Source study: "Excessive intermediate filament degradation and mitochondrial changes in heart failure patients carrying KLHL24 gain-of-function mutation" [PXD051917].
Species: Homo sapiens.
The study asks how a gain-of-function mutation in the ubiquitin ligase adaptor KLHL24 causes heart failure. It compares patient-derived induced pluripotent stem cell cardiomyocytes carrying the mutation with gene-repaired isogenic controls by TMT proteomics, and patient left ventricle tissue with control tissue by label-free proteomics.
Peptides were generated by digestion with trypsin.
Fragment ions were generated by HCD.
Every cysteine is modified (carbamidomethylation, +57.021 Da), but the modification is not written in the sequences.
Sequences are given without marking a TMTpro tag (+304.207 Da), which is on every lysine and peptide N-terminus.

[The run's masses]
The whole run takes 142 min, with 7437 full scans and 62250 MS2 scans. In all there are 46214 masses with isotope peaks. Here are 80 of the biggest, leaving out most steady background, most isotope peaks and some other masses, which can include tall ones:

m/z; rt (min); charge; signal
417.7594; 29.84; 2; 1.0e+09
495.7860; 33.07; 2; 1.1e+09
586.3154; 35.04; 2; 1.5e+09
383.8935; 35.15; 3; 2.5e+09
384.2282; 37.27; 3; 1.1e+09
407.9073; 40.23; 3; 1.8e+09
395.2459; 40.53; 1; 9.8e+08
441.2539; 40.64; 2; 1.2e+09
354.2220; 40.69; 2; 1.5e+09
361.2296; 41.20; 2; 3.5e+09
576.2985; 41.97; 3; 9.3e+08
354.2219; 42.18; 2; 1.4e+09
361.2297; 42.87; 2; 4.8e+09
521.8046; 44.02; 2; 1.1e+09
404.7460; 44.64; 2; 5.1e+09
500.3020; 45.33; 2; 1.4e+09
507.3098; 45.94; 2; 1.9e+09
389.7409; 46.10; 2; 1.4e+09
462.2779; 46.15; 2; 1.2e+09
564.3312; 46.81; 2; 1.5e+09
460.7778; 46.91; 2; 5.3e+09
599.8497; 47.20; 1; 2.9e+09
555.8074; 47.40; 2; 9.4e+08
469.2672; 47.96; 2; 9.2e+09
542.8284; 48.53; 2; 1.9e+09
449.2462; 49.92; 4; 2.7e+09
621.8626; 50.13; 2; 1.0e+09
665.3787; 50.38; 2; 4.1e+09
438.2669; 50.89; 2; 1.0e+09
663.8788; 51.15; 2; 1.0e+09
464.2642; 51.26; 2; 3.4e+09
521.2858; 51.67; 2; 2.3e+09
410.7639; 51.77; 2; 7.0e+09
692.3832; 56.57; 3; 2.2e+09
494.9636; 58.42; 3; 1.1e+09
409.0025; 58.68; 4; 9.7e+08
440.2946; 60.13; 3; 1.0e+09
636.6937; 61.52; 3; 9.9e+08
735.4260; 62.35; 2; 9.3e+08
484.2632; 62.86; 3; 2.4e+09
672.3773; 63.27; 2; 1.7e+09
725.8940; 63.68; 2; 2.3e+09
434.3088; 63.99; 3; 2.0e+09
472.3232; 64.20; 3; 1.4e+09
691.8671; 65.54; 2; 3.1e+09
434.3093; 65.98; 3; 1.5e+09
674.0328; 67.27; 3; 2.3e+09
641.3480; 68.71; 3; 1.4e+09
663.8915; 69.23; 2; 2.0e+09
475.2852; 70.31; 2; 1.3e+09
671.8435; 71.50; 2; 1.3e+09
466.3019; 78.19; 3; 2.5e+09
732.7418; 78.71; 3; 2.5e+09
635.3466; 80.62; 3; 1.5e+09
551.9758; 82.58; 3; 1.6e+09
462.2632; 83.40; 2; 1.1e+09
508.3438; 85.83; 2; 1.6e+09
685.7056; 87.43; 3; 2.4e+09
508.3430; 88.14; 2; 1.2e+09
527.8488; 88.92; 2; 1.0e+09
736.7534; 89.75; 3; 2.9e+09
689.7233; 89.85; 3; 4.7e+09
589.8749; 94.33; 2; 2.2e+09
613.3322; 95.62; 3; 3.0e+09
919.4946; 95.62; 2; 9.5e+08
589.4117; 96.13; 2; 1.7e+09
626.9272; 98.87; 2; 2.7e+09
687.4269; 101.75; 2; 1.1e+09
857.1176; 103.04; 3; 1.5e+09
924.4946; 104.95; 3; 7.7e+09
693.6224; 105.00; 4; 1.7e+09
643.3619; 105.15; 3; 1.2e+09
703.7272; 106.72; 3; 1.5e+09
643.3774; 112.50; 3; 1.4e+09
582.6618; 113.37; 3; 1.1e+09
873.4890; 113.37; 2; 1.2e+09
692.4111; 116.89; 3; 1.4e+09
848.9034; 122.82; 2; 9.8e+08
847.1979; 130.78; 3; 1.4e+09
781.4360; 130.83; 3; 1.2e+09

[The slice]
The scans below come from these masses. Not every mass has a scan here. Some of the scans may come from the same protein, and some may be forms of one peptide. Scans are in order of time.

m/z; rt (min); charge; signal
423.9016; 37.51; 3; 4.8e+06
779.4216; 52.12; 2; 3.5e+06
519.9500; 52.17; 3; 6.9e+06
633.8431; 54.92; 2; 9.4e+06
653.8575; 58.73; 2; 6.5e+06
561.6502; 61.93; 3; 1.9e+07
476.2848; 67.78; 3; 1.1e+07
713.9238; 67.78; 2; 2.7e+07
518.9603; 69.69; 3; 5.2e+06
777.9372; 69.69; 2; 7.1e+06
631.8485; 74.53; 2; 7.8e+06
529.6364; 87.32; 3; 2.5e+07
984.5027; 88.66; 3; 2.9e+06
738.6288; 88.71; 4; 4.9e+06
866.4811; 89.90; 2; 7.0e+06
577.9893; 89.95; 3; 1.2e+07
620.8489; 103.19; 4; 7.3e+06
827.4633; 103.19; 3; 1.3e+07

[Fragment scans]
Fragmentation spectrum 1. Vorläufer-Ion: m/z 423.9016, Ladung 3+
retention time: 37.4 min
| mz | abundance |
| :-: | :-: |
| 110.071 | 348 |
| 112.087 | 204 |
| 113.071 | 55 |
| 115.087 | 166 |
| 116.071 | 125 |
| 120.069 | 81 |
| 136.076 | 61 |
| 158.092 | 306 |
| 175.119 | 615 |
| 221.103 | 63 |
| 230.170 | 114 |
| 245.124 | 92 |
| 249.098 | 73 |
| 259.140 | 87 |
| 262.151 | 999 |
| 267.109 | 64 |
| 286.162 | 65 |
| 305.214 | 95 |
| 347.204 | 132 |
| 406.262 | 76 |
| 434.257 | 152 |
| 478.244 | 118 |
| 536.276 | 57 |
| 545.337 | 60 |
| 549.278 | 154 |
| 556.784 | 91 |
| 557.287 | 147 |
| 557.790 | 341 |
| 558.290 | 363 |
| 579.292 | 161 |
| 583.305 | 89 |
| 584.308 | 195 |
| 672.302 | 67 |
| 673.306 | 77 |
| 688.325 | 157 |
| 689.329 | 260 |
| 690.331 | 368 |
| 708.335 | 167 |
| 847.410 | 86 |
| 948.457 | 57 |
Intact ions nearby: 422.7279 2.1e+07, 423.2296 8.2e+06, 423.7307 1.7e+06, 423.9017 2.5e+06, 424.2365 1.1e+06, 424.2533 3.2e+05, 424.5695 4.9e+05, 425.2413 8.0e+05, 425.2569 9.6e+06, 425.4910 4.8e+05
Explained peaks: y1 = 175.119; y3 = 347.204; y4 = 478.244; y5 = 579.292; y6 = 708.335; b1 = 406.262; y1-NH3 = 158.092; y2-NH3 = 259.140; y7-NH3 = 847.410; b2-NH3 = 545.337; Imm-R-NH3 = 112.087; intact tag = 305.214
Ranking:
  TRETMATR (0.99)
From: Titin (TTN, Q8WZ42)

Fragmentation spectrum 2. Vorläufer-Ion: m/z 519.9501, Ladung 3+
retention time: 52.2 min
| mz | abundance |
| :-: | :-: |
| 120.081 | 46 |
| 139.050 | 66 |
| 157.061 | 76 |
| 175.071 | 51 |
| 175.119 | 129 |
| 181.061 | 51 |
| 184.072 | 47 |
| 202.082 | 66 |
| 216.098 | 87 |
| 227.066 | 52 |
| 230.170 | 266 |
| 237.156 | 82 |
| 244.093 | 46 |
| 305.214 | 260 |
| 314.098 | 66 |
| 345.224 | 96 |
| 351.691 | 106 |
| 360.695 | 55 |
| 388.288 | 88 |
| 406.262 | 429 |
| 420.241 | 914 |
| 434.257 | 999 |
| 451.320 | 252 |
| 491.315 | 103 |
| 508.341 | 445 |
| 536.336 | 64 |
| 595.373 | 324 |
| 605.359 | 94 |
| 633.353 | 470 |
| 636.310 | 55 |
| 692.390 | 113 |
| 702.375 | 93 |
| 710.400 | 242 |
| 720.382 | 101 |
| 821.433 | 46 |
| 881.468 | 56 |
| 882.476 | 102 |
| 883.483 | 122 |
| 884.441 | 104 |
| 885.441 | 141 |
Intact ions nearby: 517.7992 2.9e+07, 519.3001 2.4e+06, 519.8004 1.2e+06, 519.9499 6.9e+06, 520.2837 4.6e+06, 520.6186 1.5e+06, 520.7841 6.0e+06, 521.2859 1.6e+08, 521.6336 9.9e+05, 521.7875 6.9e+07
Explained peaks: y1 = 451.320; y2 = 508.341; y3 = 595.373; y4 = 710.400; b1 = 420.241; b3 = 633.353; b4 = 720.382; y4-H2O = 692.390; y5-NH3 = 821.433; b4-H2O = 702.375; a2 = 491.315; a3 = 605.359; internal NS-H2O = 184.072; internal NS = 202.082; internal SQ = 216.098; internal QD = 244.093; intact tag = 305.214
Ranking:
  DVNSQDSGK (0.99)
From: a variant or close relative of Titin (TTN, Q8WZ42)

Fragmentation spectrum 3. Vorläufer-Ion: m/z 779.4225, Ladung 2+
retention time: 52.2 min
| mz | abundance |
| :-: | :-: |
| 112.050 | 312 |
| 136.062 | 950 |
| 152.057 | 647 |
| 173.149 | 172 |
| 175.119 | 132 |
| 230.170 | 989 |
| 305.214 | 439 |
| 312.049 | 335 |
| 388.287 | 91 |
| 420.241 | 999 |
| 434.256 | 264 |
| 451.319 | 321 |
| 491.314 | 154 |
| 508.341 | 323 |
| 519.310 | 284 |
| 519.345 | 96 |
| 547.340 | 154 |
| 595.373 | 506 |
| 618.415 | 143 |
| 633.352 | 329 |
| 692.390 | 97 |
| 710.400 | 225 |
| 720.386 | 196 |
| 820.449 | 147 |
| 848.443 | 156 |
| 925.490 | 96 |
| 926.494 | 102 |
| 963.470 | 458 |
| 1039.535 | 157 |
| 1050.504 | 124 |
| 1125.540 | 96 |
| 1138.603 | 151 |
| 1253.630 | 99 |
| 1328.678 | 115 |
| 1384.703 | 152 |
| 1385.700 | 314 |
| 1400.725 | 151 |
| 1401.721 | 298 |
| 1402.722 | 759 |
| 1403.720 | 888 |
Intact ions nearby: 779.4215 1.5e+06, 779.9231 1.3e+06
The same neutral mass as scan 2, at another charge and at about the same time. The peaks in common include that scan's b1, b3, b4, y1, y2, y3 and y4.
Explained peaks: y1 = 451.319; y2 = 508.341; y3 = 595.373; y4 = 710.400; y6 = 925.490; y7 = 1039.535; y8 = 1138.603; b1 = 420.241; b2 = 519.310; b3 = 633.352; b4 = 720.386; b5 = 848.443; b6 = 963.470; b7 = 1050.504; y4-H2O = 692.390; y5-H2O = 820.449; a2 = 491.314; intact tag = 305.214; y6+i = 926.494
Ranking:
  DVNSQDSGK (0.99)
From: a variant or close relative of Titin (TTN, Q8WZ42)

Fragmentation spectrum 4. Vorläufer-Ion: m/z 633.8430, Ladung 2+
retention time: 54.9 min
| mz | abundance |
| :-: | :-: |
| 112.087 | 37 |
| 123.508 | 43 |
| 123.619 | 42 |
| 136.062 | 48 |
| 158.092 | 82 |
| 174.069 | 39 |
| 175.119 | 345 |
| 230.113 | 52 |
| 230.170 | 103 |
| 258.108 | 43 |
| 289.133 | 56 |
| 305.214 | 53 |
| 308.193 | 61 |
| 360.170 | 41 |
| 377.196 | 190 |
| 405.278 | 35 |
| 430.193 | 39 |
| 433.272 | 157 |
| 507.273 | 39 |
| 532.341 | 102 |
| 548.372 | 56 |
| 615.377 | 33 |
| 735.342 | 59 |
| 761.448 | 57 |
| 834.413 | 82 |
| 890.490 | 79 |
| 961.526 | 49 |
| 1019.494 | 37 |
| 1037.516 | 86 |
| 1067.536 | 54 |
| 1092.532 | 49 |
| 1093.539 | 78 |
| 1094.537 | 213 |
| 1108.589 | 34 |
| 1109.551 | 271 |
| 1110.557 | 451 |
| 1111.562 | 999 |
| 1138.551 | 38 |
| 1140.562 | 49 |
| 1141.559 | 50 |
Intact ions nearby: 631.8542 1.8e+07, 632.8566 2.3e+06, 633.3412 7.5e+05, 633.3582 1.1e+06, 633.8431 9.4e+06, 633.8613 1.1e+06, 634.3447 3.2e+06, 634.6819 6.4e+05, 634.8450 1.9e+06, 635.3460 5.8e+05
Explained peaks: y1 = 175.119; y3 = 377.196; y6 = 735.342; y7 = 834.413; b1 = 433.272; b2 = 532.341; b4 = 761.448; b5 = 890.490; b6 = 961.526; y1-NH3 = 158.092; y2-NH3 = 289.133; y3-NH3 = 360.170; b3-H2O = 615.377; a1 = 405.278; internal TQEA = 430.193; Imm-R-NH3 = 112.087; intact tag = 305.214
Ranking:
  QVTQEAMR (0.99)
From: a variant or close relative of Titin (TTN, Q8WZ42)

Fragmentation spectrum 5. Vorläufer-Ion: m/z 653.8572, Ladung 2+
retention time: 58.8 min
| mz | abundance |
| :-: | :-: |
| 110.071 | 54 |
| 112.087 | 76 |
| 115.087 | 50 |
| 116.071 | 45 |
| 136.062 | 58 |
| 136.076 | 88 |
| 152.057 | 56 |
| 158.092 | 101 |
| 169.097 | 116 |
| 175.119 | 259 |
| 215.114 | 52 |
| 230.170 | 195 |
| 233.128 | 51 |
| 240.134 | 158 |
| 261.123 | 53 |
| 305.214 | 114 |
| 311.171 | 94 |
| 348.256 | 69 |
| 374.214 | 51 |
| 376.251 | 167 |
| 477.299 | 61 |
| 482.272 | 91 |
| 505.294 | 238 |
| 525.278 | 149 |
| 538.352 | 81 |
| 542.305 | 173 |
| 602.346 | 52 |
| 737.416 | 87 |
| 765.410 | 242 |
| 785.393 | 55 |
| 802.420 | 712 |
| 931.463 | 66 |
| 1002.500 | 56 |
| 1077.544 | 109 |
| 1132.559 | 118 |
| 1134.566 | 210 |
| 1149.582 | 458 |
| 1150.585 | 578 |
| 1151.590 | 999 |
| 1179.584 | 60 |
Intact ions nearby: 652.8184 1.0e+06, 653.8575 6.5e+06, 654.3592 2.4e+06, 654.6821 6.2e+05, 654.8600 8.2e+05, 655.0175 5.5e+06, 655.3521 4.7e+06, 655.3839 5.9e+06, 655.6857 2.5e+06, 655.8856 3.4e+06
Explained peaks: y1 = 175.119; y4 = 374.214; y6 = 542.305; y8 = 802.420; y9 = 931.463; b1 = 376.251; b2 = 505.294; b3 = 602.346; b4 = 765.410; y1-NH3 = 158.092; y2-NH3 = 215.114; y6-NH3 = 525.278; y8-NH3 = 785.393; a1 = 348.256; a2 = 477.299; a4 = 737.416; internal PAA = 240.134; internal PAAA = 311.171; Imm-R-NH3 = 112.087; Imm-Y = 136.076; intact tag = 305.214
Ranking:
  AEPYPAAAGR (0.99)
From: Nuclear receptor subfamily 2 group F member 6 (NR2F6, P10588)

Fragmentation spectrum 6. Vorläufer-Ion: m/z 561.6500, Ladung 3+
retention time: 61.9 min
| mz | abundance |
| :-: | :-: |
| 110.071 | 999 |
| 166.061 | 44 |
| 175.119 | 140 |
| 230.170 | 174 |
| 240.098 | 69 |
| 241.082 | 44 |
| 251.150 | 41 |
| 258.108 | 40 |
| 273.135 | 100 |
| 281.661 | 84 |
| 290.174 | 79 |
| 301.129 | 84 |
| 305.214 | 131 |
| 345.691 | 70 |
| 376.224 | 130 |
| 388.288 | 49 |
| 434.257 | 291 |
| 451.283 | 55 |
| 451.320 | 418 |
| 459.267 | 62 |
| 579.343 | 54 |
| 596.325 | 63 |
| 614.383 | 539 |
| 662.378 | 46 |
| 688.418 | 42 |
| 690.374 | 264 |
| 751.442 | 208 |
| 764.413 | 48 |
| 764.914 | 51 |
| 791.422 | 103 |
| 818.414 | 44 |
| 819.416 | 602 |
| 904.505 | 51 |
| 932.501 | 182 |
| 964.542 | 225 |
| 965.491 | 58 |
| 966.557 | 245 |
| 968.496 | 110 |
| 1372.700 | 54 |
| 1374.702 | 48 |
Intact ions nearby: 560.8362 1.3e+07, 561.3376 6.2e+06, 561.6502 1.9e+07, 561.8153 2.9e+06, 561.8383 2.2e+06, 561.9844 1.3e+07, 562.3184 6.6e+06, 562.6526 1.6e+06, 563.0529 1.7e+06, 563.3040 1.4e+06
Explained peaks: y1 = 451.320; y2 = 614.383; y3 = 751.442; y3²⁺ = 376.224; b1 = 434.257; b3 = 690.374; b4 = 819.416; b5 = 932.501; a3 = 662.378; a4 = 791.422; a5 = 904.505; internal QE-H2O = 240.098; internal IH = 251.150; internal QE = 258.108; internal HY-CO = 273.135; internal HY = 301.129; Imm-H = 110.071; intact tag = 305.214
Ranking:
  EQQEIHYK (0.99)
From: a variant or close relative of Titin (TTN, Q8WZ42)

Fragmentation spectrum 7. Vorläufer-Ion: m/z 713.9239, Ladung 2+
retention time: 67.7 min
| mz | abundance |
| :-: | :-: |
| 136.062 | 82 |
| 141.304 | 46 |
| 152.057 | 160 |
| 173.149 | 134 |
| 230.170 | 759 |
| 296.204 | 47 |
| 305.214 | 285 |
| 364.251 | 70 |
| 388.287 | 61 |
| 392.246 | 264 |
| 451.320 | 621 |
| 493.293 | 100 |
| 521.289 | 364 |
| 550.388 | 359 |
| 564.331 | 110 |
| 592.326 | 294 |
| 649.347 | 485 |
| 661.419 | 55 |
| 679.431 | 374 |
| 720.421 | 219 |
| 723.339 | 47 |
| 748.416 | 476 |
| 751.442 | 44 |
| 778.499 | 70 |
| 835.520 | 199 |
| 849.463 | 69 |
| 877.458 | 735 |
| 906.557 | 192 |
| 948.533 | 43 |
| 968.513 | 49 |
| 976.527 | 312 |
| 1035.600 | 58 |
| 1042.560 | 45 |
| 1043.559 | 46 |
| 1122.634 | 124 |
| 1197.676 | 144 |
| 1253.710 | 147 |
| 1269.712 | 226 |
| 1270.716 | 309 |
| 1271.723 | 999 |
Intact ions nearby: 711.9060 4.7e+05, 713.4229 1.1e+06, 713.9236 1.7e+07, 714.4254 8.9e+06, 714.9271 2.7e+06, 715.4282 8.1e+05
Explained peaks: y1 = 451.320; y2 = 550.388; y3 = 679.431; y4 = 778.499; y5 = 835.520; y6 = 906.557; y7 = 1035.600; b1 = 392.246; b2 = 521.289; b3 = 592.326; b4 = 649.347; b5 = 748.416; b6 = 877.458; b7 = 976.527; y3-H2O = 661.419; a1 = 364.251; a2 = 493.293; a3 = 564.331; a5 = 720.421; a6 = 849.463; a7 = 948.533; intact tag = 305.214
Ranking:
  SEAGVEVK (0.99)
From: Titin (TTN, Q8WZ42)

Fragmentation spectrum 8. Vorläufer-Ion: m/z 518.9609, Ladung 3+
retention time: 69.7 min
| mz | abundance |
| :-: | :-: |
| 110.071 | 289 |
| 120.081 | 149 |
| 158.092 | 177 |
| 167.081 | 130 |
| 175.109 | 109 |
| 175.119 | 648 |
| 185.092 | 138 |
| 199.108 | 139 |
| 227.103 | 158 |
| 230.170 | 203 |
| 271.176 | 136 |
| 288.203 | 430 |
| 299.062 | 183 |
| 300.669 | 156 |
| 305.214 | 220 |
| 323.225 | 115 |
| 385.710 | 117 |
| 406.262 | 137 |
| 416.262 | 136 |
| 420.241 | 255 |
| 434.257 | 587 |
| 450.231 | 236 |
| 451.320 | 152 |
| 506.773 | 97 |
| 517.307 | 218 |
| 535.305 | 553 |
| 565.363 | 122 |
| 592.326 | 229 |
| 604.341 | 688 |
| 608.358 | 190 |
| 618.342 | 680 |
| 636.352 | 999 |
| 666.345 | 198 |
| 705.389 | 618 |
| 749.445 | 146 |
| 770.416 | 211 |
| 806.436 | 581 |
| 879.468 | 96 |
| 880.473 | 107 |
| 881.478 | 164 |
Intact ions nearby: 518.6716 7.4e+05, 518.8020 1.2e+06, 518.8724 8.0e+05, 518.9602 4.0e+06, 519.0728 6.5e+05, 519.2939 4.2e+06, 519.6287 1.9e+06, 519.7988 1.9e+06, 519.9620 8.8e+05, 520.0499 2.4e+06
Explained peaks: y1 = 175.119; y2 = 288.203; y3 = 416.262; y4 = 517.307; y5 = 604.341; y6 = 705.389; y7 = 806.436; b1 = 434.257; b2 = 535.305; b3 = 636.352; y1-NH3 = 158.092; y2-NH3 = 271.176; b3-H2O = 618.342; a1 = 406.262; a3 = 608.358; intact tag = 305.214
Ranking:
  ETTLTTSTQIR (0.99)
From: Titin (TTN, Q8WZ42)

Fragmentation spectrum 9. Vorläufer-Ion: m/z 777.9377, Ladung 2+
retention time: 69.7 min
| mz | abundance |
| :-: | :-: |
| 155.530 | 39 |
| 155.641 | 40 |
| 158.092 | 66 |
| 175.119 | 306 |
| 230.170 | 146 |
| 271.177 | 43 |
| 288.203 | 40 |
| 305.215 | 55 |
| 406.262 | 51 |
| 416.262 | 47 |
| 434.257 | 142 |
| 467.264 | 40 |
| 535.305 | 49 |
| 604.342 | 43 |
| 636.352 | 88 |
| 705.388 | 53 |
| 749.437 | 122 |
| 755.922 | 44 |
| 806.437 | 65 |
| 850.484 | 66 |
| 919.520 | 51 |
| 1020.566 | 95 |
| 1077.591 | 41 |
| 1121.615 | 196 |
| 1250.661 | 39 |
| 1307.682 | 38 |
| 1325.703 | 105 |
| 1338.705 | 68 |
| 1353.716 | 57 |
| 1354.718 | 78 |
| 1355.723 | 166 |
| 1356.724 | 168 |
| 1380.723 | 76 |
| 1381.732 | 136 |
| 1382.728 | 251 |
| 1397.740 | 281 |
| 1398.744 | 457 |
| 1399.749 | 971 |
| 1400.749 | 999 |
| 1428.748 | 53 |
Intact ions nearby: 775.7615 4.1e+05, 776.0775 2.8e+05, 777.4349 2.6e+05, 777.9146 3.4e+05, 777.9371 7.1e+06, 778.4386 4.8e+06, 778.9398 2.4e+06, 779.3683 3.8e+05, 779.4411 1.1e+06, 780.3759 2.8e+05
Same neutral mass as scan 8, in a different charge state and at about the same time. Recurring here: scan 8's b2, b3, y1, y2, y3, y5, y6 and y7.
Explained peaks: y1 = 175.119; y2 = 288.203; y3 = 416.262; y5 = 604.342; y6 = 705.388; y7 = 806.437; y8 = 919.520; y9 = 1020.566; y10 = 1121.615; b1 = 434.257; b2 = 535.305; b3 = 636.352; b4 = 749.437; b5 = 850.484; y1-NH3 = 158.092; y2-NH3 = 271.177; a1 = 406.262; intact tag = 305.215
Ranking:
  ETTLTTSTQIR (0.99)
From: Titin (TTN, Q8WZ42)

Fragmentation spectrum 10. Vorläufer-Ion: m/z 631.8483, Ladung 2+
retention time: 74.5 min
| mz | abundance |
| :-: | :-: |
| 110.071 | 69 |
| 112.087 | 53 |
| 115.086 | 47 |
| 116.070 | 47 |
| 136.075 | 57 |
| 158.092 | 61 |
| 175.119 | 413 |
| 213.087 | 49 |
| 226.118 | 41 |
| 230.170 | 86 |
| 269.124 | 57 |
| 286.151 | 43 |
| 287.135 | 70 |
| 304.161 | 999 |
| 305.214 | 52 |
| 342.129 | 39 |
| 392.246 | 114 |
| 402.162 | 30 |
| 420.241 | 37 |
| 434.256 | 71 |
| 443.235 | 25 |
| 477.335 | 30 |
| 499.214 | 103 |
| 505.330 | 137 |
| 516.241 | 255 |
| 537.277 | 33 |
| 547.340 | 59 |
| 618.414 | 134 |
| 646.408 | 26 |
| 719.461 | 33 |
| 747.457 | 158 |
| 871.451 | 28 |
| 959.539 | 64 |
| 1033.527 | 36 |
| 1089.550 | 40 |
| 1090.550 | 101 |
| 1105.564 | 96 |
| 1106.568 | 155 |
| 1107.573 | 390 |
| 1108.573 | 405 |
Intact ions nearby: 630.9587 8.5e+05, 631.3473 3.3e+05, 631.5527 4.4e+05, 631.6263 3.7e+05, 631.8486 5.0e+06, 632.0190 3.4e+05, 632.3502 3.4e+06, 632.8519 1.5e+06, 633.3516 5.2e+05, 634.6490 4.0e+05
Explained peaks: y1 = 175.119; y2 = 304.161; y4 = 516.241; y7 = 871.451; b1 = 392.246; b2 = 505.330; b3 = 618.414; b4 = 747.457; b6 = 959.539; y1-NH3 = 158.092; y2-H2O = 286.151; y2-NH3 = 287.135; y3-NH3 = 402.162; y4-NH3 = 499.214; a2 = 477.335; a4 = 719.461; internal PD = 213.087; internal EPD = 342.129; Imm-R-NH3 = 112.087; intact tag = 305.214
Ranking:
  SLLEPDER (0.99)
From: a variant or close relative of Titin (TTN, Q8WZ42)

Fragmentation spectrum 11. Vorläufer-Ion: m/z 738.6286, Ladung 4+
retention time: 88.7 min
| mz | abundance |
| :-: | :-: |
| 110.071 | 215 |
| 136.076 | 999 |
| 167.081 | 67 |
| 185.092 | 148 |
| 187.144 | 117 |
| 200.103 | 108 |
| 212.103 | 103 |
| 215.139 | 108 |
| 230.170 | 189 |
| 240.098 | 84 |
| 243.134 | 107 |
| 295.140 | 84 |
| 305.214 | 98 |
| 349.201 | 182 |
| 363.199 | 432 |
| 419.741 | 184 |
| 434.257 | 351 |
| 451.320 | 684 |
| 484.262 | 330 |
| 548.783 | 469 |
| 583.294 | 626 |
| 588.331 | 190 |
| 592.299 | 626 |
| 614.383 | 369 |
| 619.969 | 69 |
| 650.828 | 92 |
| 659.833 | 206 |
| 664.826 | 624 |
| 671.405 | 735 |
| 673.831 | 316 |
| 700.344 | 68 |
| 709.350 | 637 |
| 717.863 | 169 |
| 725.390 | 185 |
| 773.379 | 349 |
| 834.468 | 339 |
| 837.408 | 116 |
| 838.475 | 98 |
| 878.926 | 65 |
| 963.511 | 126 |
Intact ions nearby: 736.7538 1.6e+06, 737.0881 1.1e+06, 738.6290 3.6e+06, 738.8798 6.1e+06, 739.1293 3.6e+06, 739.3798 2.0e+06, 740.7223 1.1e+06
Explained peaks: y1 = 451.320; y2 = 614.383; y3 = 671.405; y4 = 834.468; y5 = 963.511; b1 = 434.257; b3 = 588.331; b4 = 725.390; b4²⁺ = 363.199; b5 = 838.475; b5²⁺ = 419.741; b6²⁺ = 484.262; b7²⁺ = 548.783; b8²⁺ = 592.299; b9²⁺ = 673.831; b10²⁺ = 709.350; b11²⁺ = 773.379; b12²⁺ = 837.408; b8-H2O²⁺ = 583.294; b9-H2O²⁺ = 664.826; b10-H2O²⁺ = 700.344; b13-H2O²⁺ = 878.926; internal TL-CO = 187.144; internal AQ = 200.103; internal TL = 215.139; internal LE = 243.134; Imm-H = 110.071; Imm-Y = 136.076; intact tag = 305.214
Ranking:
  EPGHLEESYAQQTTLEYGYK (0.99)
From: Titin (TTN, Q8WZ42)

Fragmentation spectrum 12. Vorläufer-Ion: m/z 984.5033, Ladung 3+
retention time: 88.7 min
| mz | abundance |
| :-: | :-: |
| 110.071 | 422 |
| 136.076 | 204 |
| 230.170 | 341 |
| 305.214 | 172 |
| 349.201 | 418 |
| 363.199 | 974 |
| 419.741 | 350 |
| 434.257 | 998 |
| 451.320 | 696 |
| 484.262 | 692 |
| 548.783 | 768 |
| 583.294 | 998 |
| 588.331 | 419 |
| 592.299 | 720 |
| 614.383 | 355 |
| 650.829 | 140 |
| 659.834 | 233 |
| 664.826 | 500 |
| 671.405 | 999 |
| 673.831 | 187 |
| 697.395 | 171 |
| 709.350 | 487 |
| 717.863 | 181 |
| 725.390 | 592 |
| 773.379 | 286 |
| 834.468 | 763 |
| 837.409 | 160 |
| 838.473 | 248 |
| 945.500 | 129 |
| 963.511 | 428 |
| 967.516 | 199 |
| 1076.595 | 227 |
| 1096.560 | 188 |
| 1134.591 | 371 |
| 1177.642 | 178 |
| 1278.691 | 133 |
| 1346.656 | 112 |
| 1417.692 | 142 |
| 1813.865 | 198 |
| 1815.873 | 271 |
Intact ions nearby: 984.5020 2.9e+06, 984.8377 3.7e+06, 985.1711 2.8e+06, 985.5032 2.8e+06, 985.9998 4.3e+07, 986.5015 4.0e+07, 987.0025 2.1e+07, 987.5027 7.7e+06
The same neutral mass as scan 11, in a different charge state and at about the same time. Recurring here: that scan's b10²⁺, b11²⁺, b12²⁺, y1, y2, y3, y4 and y5.
Explained peaks: y1 = 451.320; y2 = 614.383; y3 = 671.405; y4 = 834.468; y5 = 963.511; y6 = 1076.595; y7 = 1177.642; y8 = 1278.691; b1 = 434.257; b3 = 588.331; b4 = 725.390; b4²⁺ = 363.199; b5 = 838.473; b5²⁺ = 419.741; b6 = 967.516; b6²⁺ = 484.262; b7 = 1096.560; b7²⁺ = 548.783; b8²⁺ = 592.299; b9 = 1346.656; b9²⁺ = 673.831; b10 = 1417.692; b10²⁺ = 709.350; b11²⁺ = 773.379; b12²⁺ = 837.409; y5-H2O = 945.500; b8-H2O²⁺ = 583.294; b9-H2O²⁺ = 664.826; a4 = 697.395; Imm-H = 110.071; Imm-Y = 136.076; intact tag = 305.214
Ranking:
  EPGHLEESYAQQTTLEYGYK (0.99)
From: Titin (TTN, Q8WZ42)

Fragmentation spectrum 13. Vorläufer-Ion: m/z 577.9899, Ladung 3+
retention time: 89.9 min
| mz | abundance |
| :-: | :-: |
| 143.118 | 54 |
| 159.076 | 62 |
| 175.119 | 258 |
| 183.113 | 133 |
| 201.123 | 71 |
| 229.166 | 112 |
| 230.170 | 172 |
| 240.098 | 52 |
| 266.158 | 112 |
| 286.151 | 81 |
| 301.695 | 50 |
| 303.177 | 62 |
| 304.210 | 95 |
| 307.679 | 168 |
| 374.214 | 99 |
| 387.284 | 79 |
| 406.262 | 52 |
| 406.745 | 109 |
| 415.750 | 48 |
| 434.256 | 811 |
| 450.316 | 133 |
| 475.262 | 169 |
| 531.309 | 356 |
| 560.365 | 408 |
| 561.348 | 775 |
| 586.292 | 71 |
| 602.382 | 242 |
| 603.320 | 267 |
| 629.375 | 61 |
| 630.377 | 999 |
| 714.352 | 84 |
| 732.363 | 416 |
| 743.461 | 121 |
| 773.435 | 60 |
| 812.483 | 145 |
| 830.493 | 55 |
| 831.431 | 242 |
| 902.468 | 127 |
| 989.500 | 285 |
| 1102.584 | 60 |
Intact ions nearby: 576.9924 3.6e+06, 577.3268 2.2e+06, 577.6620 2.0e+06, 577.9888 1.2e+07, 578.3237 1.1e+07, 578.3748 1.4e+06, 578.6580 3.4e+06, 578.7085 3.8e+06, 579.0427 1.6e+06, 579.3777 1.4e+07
Explained peaks: y1 = 175.119; y2 = 303.177; y3 = 374.214; y4 = 475.262; y5 = 603.320; y6 = 732.363; y7 = 831.431; y8 = 902.468; y9 = 989.500; y10 = 1102.584; b1 = 434.256; b2 = 531.309; b3 = 630.377; b4 = 743.461; b5 = 830.493; y2-NH3 = 286.151; y5-NH3 = 586.292; y6-H2O = 714.352; b5-H2O = 812.483; a1 = 406.262; a3 = 602.382; internal SA = 159.076; internal IS-H2O = 183.113; internal IS = 201.123
Ranking:
  EPVISAVEQTAQR (0.99)
From: Titin (TTN, Q8WZ42)

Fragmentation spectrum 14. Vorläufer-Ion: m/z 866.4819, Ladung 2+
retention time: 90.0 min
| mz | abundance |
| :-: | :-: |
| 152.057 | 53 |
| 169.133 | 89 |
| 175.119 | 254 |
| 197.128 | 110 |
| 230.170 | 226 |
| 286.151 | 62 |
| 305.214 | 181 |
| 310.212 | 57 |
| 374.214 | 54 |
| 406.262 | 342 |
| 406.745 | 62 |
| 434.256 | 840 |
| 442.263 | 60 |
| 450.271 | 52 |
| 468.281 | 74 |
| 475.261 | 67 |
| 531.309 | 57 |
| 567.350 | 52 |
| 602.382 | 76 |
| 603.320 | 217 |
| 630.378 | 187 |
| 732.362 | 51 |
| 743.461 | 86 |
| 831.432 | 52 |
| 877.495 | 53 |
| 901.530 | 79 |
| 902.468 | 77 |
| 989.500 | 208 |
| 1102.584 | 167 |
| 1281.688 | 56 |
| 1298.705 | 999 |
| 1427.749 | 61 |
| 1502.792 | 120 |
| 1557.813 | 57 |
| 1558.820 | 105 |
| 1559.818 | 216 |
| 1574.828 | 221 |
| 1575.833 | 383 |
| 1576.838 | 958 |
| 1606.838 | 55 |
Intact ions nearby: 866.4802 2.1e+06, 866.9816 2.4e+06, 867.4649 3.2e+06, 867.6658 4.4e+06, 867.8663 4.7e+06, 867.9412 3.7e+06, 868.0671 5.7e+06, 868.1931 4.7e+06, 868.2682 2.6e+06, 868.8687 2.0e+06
The same neutral mass as scan 13, at another charge and at about the same time. The peaks in common include that scan's y3, y4, y5, y6, y7, y8, y9 and y10.
Explained peaks: y1 = 175.119; y3 = 374.214; y4 = 475.261; y5 = 603.320; y6 = 732.362; y7 = 831.432; y8 = 902.468; y9 = 989.500; y10 = 1102.584; y12 = 1298.705; b1 = 434.256; b2 = 531.309; b3 = 630.378; b4 = 743.461; b6 = 901.530; y2-NH3 = 286.151; y12-NH3 = 1281.688; a1 = 406.262; a3 = 602.382; internal PV-CO = 169.133; internal PV = 197.128; internal PVI = 310.212; internal PVISA = 468.281; internal PVISAV = 567.350; intact tag = 305.214
Ranking:
  EPVISAVEQTAQR (0.99)
From: Titin (TTN, Q8WZ42)

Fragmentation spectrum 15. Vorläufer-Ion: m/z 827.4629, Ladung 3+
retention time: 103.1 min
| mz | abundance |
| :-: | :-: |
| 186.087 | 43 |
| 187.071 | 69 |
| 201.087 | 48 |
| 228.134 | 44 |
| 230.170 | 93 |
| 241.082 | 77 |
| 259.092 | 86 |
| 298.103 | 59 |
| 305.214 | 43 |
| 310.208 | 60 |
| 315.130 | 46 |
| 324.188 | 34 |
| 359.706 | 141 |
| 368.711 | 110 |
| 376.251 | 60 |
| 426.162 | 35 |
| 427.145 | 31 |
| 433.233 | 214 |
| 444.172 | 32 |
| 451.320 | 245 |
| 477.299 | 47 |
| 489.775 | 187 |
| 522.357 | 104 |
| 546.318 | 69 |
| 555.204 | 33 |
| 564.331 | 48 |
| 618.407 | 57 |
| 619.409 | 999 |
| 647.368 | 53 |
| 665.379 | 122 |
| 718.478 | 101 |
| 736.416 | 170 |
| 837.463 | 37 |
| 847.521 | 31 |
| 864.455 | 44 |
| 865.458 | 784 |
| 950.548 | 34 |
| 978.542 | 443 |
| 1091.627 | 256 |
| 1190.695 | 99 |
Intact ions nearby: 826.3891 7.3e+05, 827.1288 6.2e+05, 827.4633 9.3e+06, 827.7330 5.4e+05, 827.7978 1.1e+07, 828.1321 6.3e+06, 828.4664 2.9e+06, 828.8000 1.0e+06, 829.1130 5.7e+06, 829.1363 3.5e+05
Explained peaks: y1 = 451.320; y2 = 522.357; y3 = 619.409; y3²⁺ = 310.208; y4 = 718.478; y5 = 847.521; b1 = 376.251; b2 = 477.299; b3 = 564.331; b4 = 665.379; b5 = 736.416; b6 = 865.458; b7 = 978.542; b8 = 1091.627; b9 = 1190.695; b3-H2O = 546.318; b4-H2O = 647.368; a6 = 837.463; a7 = 950.548; internal QG = 186.087; internal GE = 187.071; internal AE = 201.087; internal VQ = 228.134; internal EE-H2O = 241.082; internal EE = 259.092; internal QGE = 315.130; internal QGEE = 444.172; intact tag = 305.214
Ranking:
  ATSTAELLVQGEEEVPAK (0.99)
From: Titin (TTN, Q8WZ42)

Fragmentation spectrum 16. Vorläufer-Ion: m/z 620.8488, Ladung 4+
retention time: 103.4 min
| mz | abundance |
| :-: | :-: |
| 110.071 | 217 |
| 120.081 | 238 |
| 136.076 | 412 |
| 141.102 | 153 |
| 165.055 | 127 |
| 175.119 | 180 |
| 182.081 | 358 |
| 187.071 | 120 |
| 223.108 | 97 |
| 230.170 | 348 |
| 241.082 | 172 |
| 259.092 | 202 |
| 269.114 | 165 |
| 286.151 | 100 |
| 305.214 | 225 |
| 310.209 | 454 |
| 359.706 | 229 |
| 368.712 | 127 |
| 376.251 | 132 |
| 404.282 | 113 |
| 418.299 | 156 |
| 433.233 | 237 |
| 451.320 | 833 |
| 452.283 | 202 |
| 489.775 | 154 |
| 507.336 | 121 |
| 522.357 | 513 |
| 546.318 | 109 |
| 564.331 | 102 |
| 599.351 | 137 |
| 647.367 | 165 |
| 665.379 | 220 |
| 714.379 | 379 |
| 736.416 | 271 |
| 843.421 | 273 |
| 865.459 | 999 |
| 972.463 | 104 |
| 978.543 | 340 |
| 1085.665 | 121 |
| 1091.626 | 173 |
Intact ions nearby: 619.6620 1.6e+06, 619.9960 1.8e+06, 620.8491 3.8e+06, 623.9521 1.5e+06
Same neutral mass as scan 15, in a different charge state and at about the same time. Recurring here: that scan's b4, b5, b6, b7, b8, y1, y2 and y3²⁺.
Explained peaks: y1 = 451.320; y2 = 522.357; y3²⁺ = 310.209; b1 = 376.251; b3 = 564.331; b4 = 665.379; b5 = 736.416; b6 = 865.459; b7 = 978.543; b8 = 1091.626; b3-H2O = 546.318; b4-H2O = 647.367; internal GE = 187.071; internal EE-H2O = 241.082; internal EE = 259.092; intact tag = 305.214
Ranking:
  ATSTAELLVQGEEEVPAK (0.99)
From: Titin (TTN, Q8WZ42)

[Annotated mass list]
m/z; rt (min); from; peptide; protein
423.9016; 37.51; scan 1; TRETMATR; TTN
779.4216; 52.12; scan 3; DVNSQDSGK; a variant or close relative of TTN
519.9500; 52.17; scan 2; DVNSQDSGK; a variant or close relative of TTN
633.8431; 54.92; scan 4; QVTQEAMR; a variant or close relative of TTN
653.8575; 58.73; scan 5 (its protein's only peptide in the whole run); AEPYPAAAGR; NR2F6 (rests on one peptide)
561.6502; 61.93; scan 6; EQQEIHYK; a variant or close relative of TTN
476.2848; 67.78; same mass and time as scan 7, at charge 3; SEAGVEVK; TTN
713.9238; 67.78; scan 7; SEAGVEVK; TTN
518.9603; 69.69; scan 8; ETTLTTSTQIR; TTN
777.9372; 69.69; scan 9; ETTLTTSTQIR; TTN
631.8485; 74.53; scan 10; SLLEPDER; a variant or close relative of TTN
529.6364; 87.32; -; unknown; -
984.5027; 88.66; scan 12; EPGHLEESYAQQTTLEYGYK; TTN
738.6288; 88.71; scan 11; EPGHLEESYAQQTTLEYGYK; TTN
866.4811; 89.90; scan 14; EPVISAVEQTAQR; TTN
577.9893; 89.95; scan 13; EPVISAVEQTAQR; TTN
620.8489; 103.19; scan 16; ATSTAELLVQGEEEVPAK; TTN
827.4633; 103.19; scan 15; ATSTAELLVQGEEEVPAK; TTN

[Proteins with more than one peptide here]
- Scans 1, 2, 3, 4, 6, 7, 8, 9, 10, 11, 12, 13, 14, 15 and 16: 10 peptides of Titin (TTN, Q8WZ42) or of its close relatives.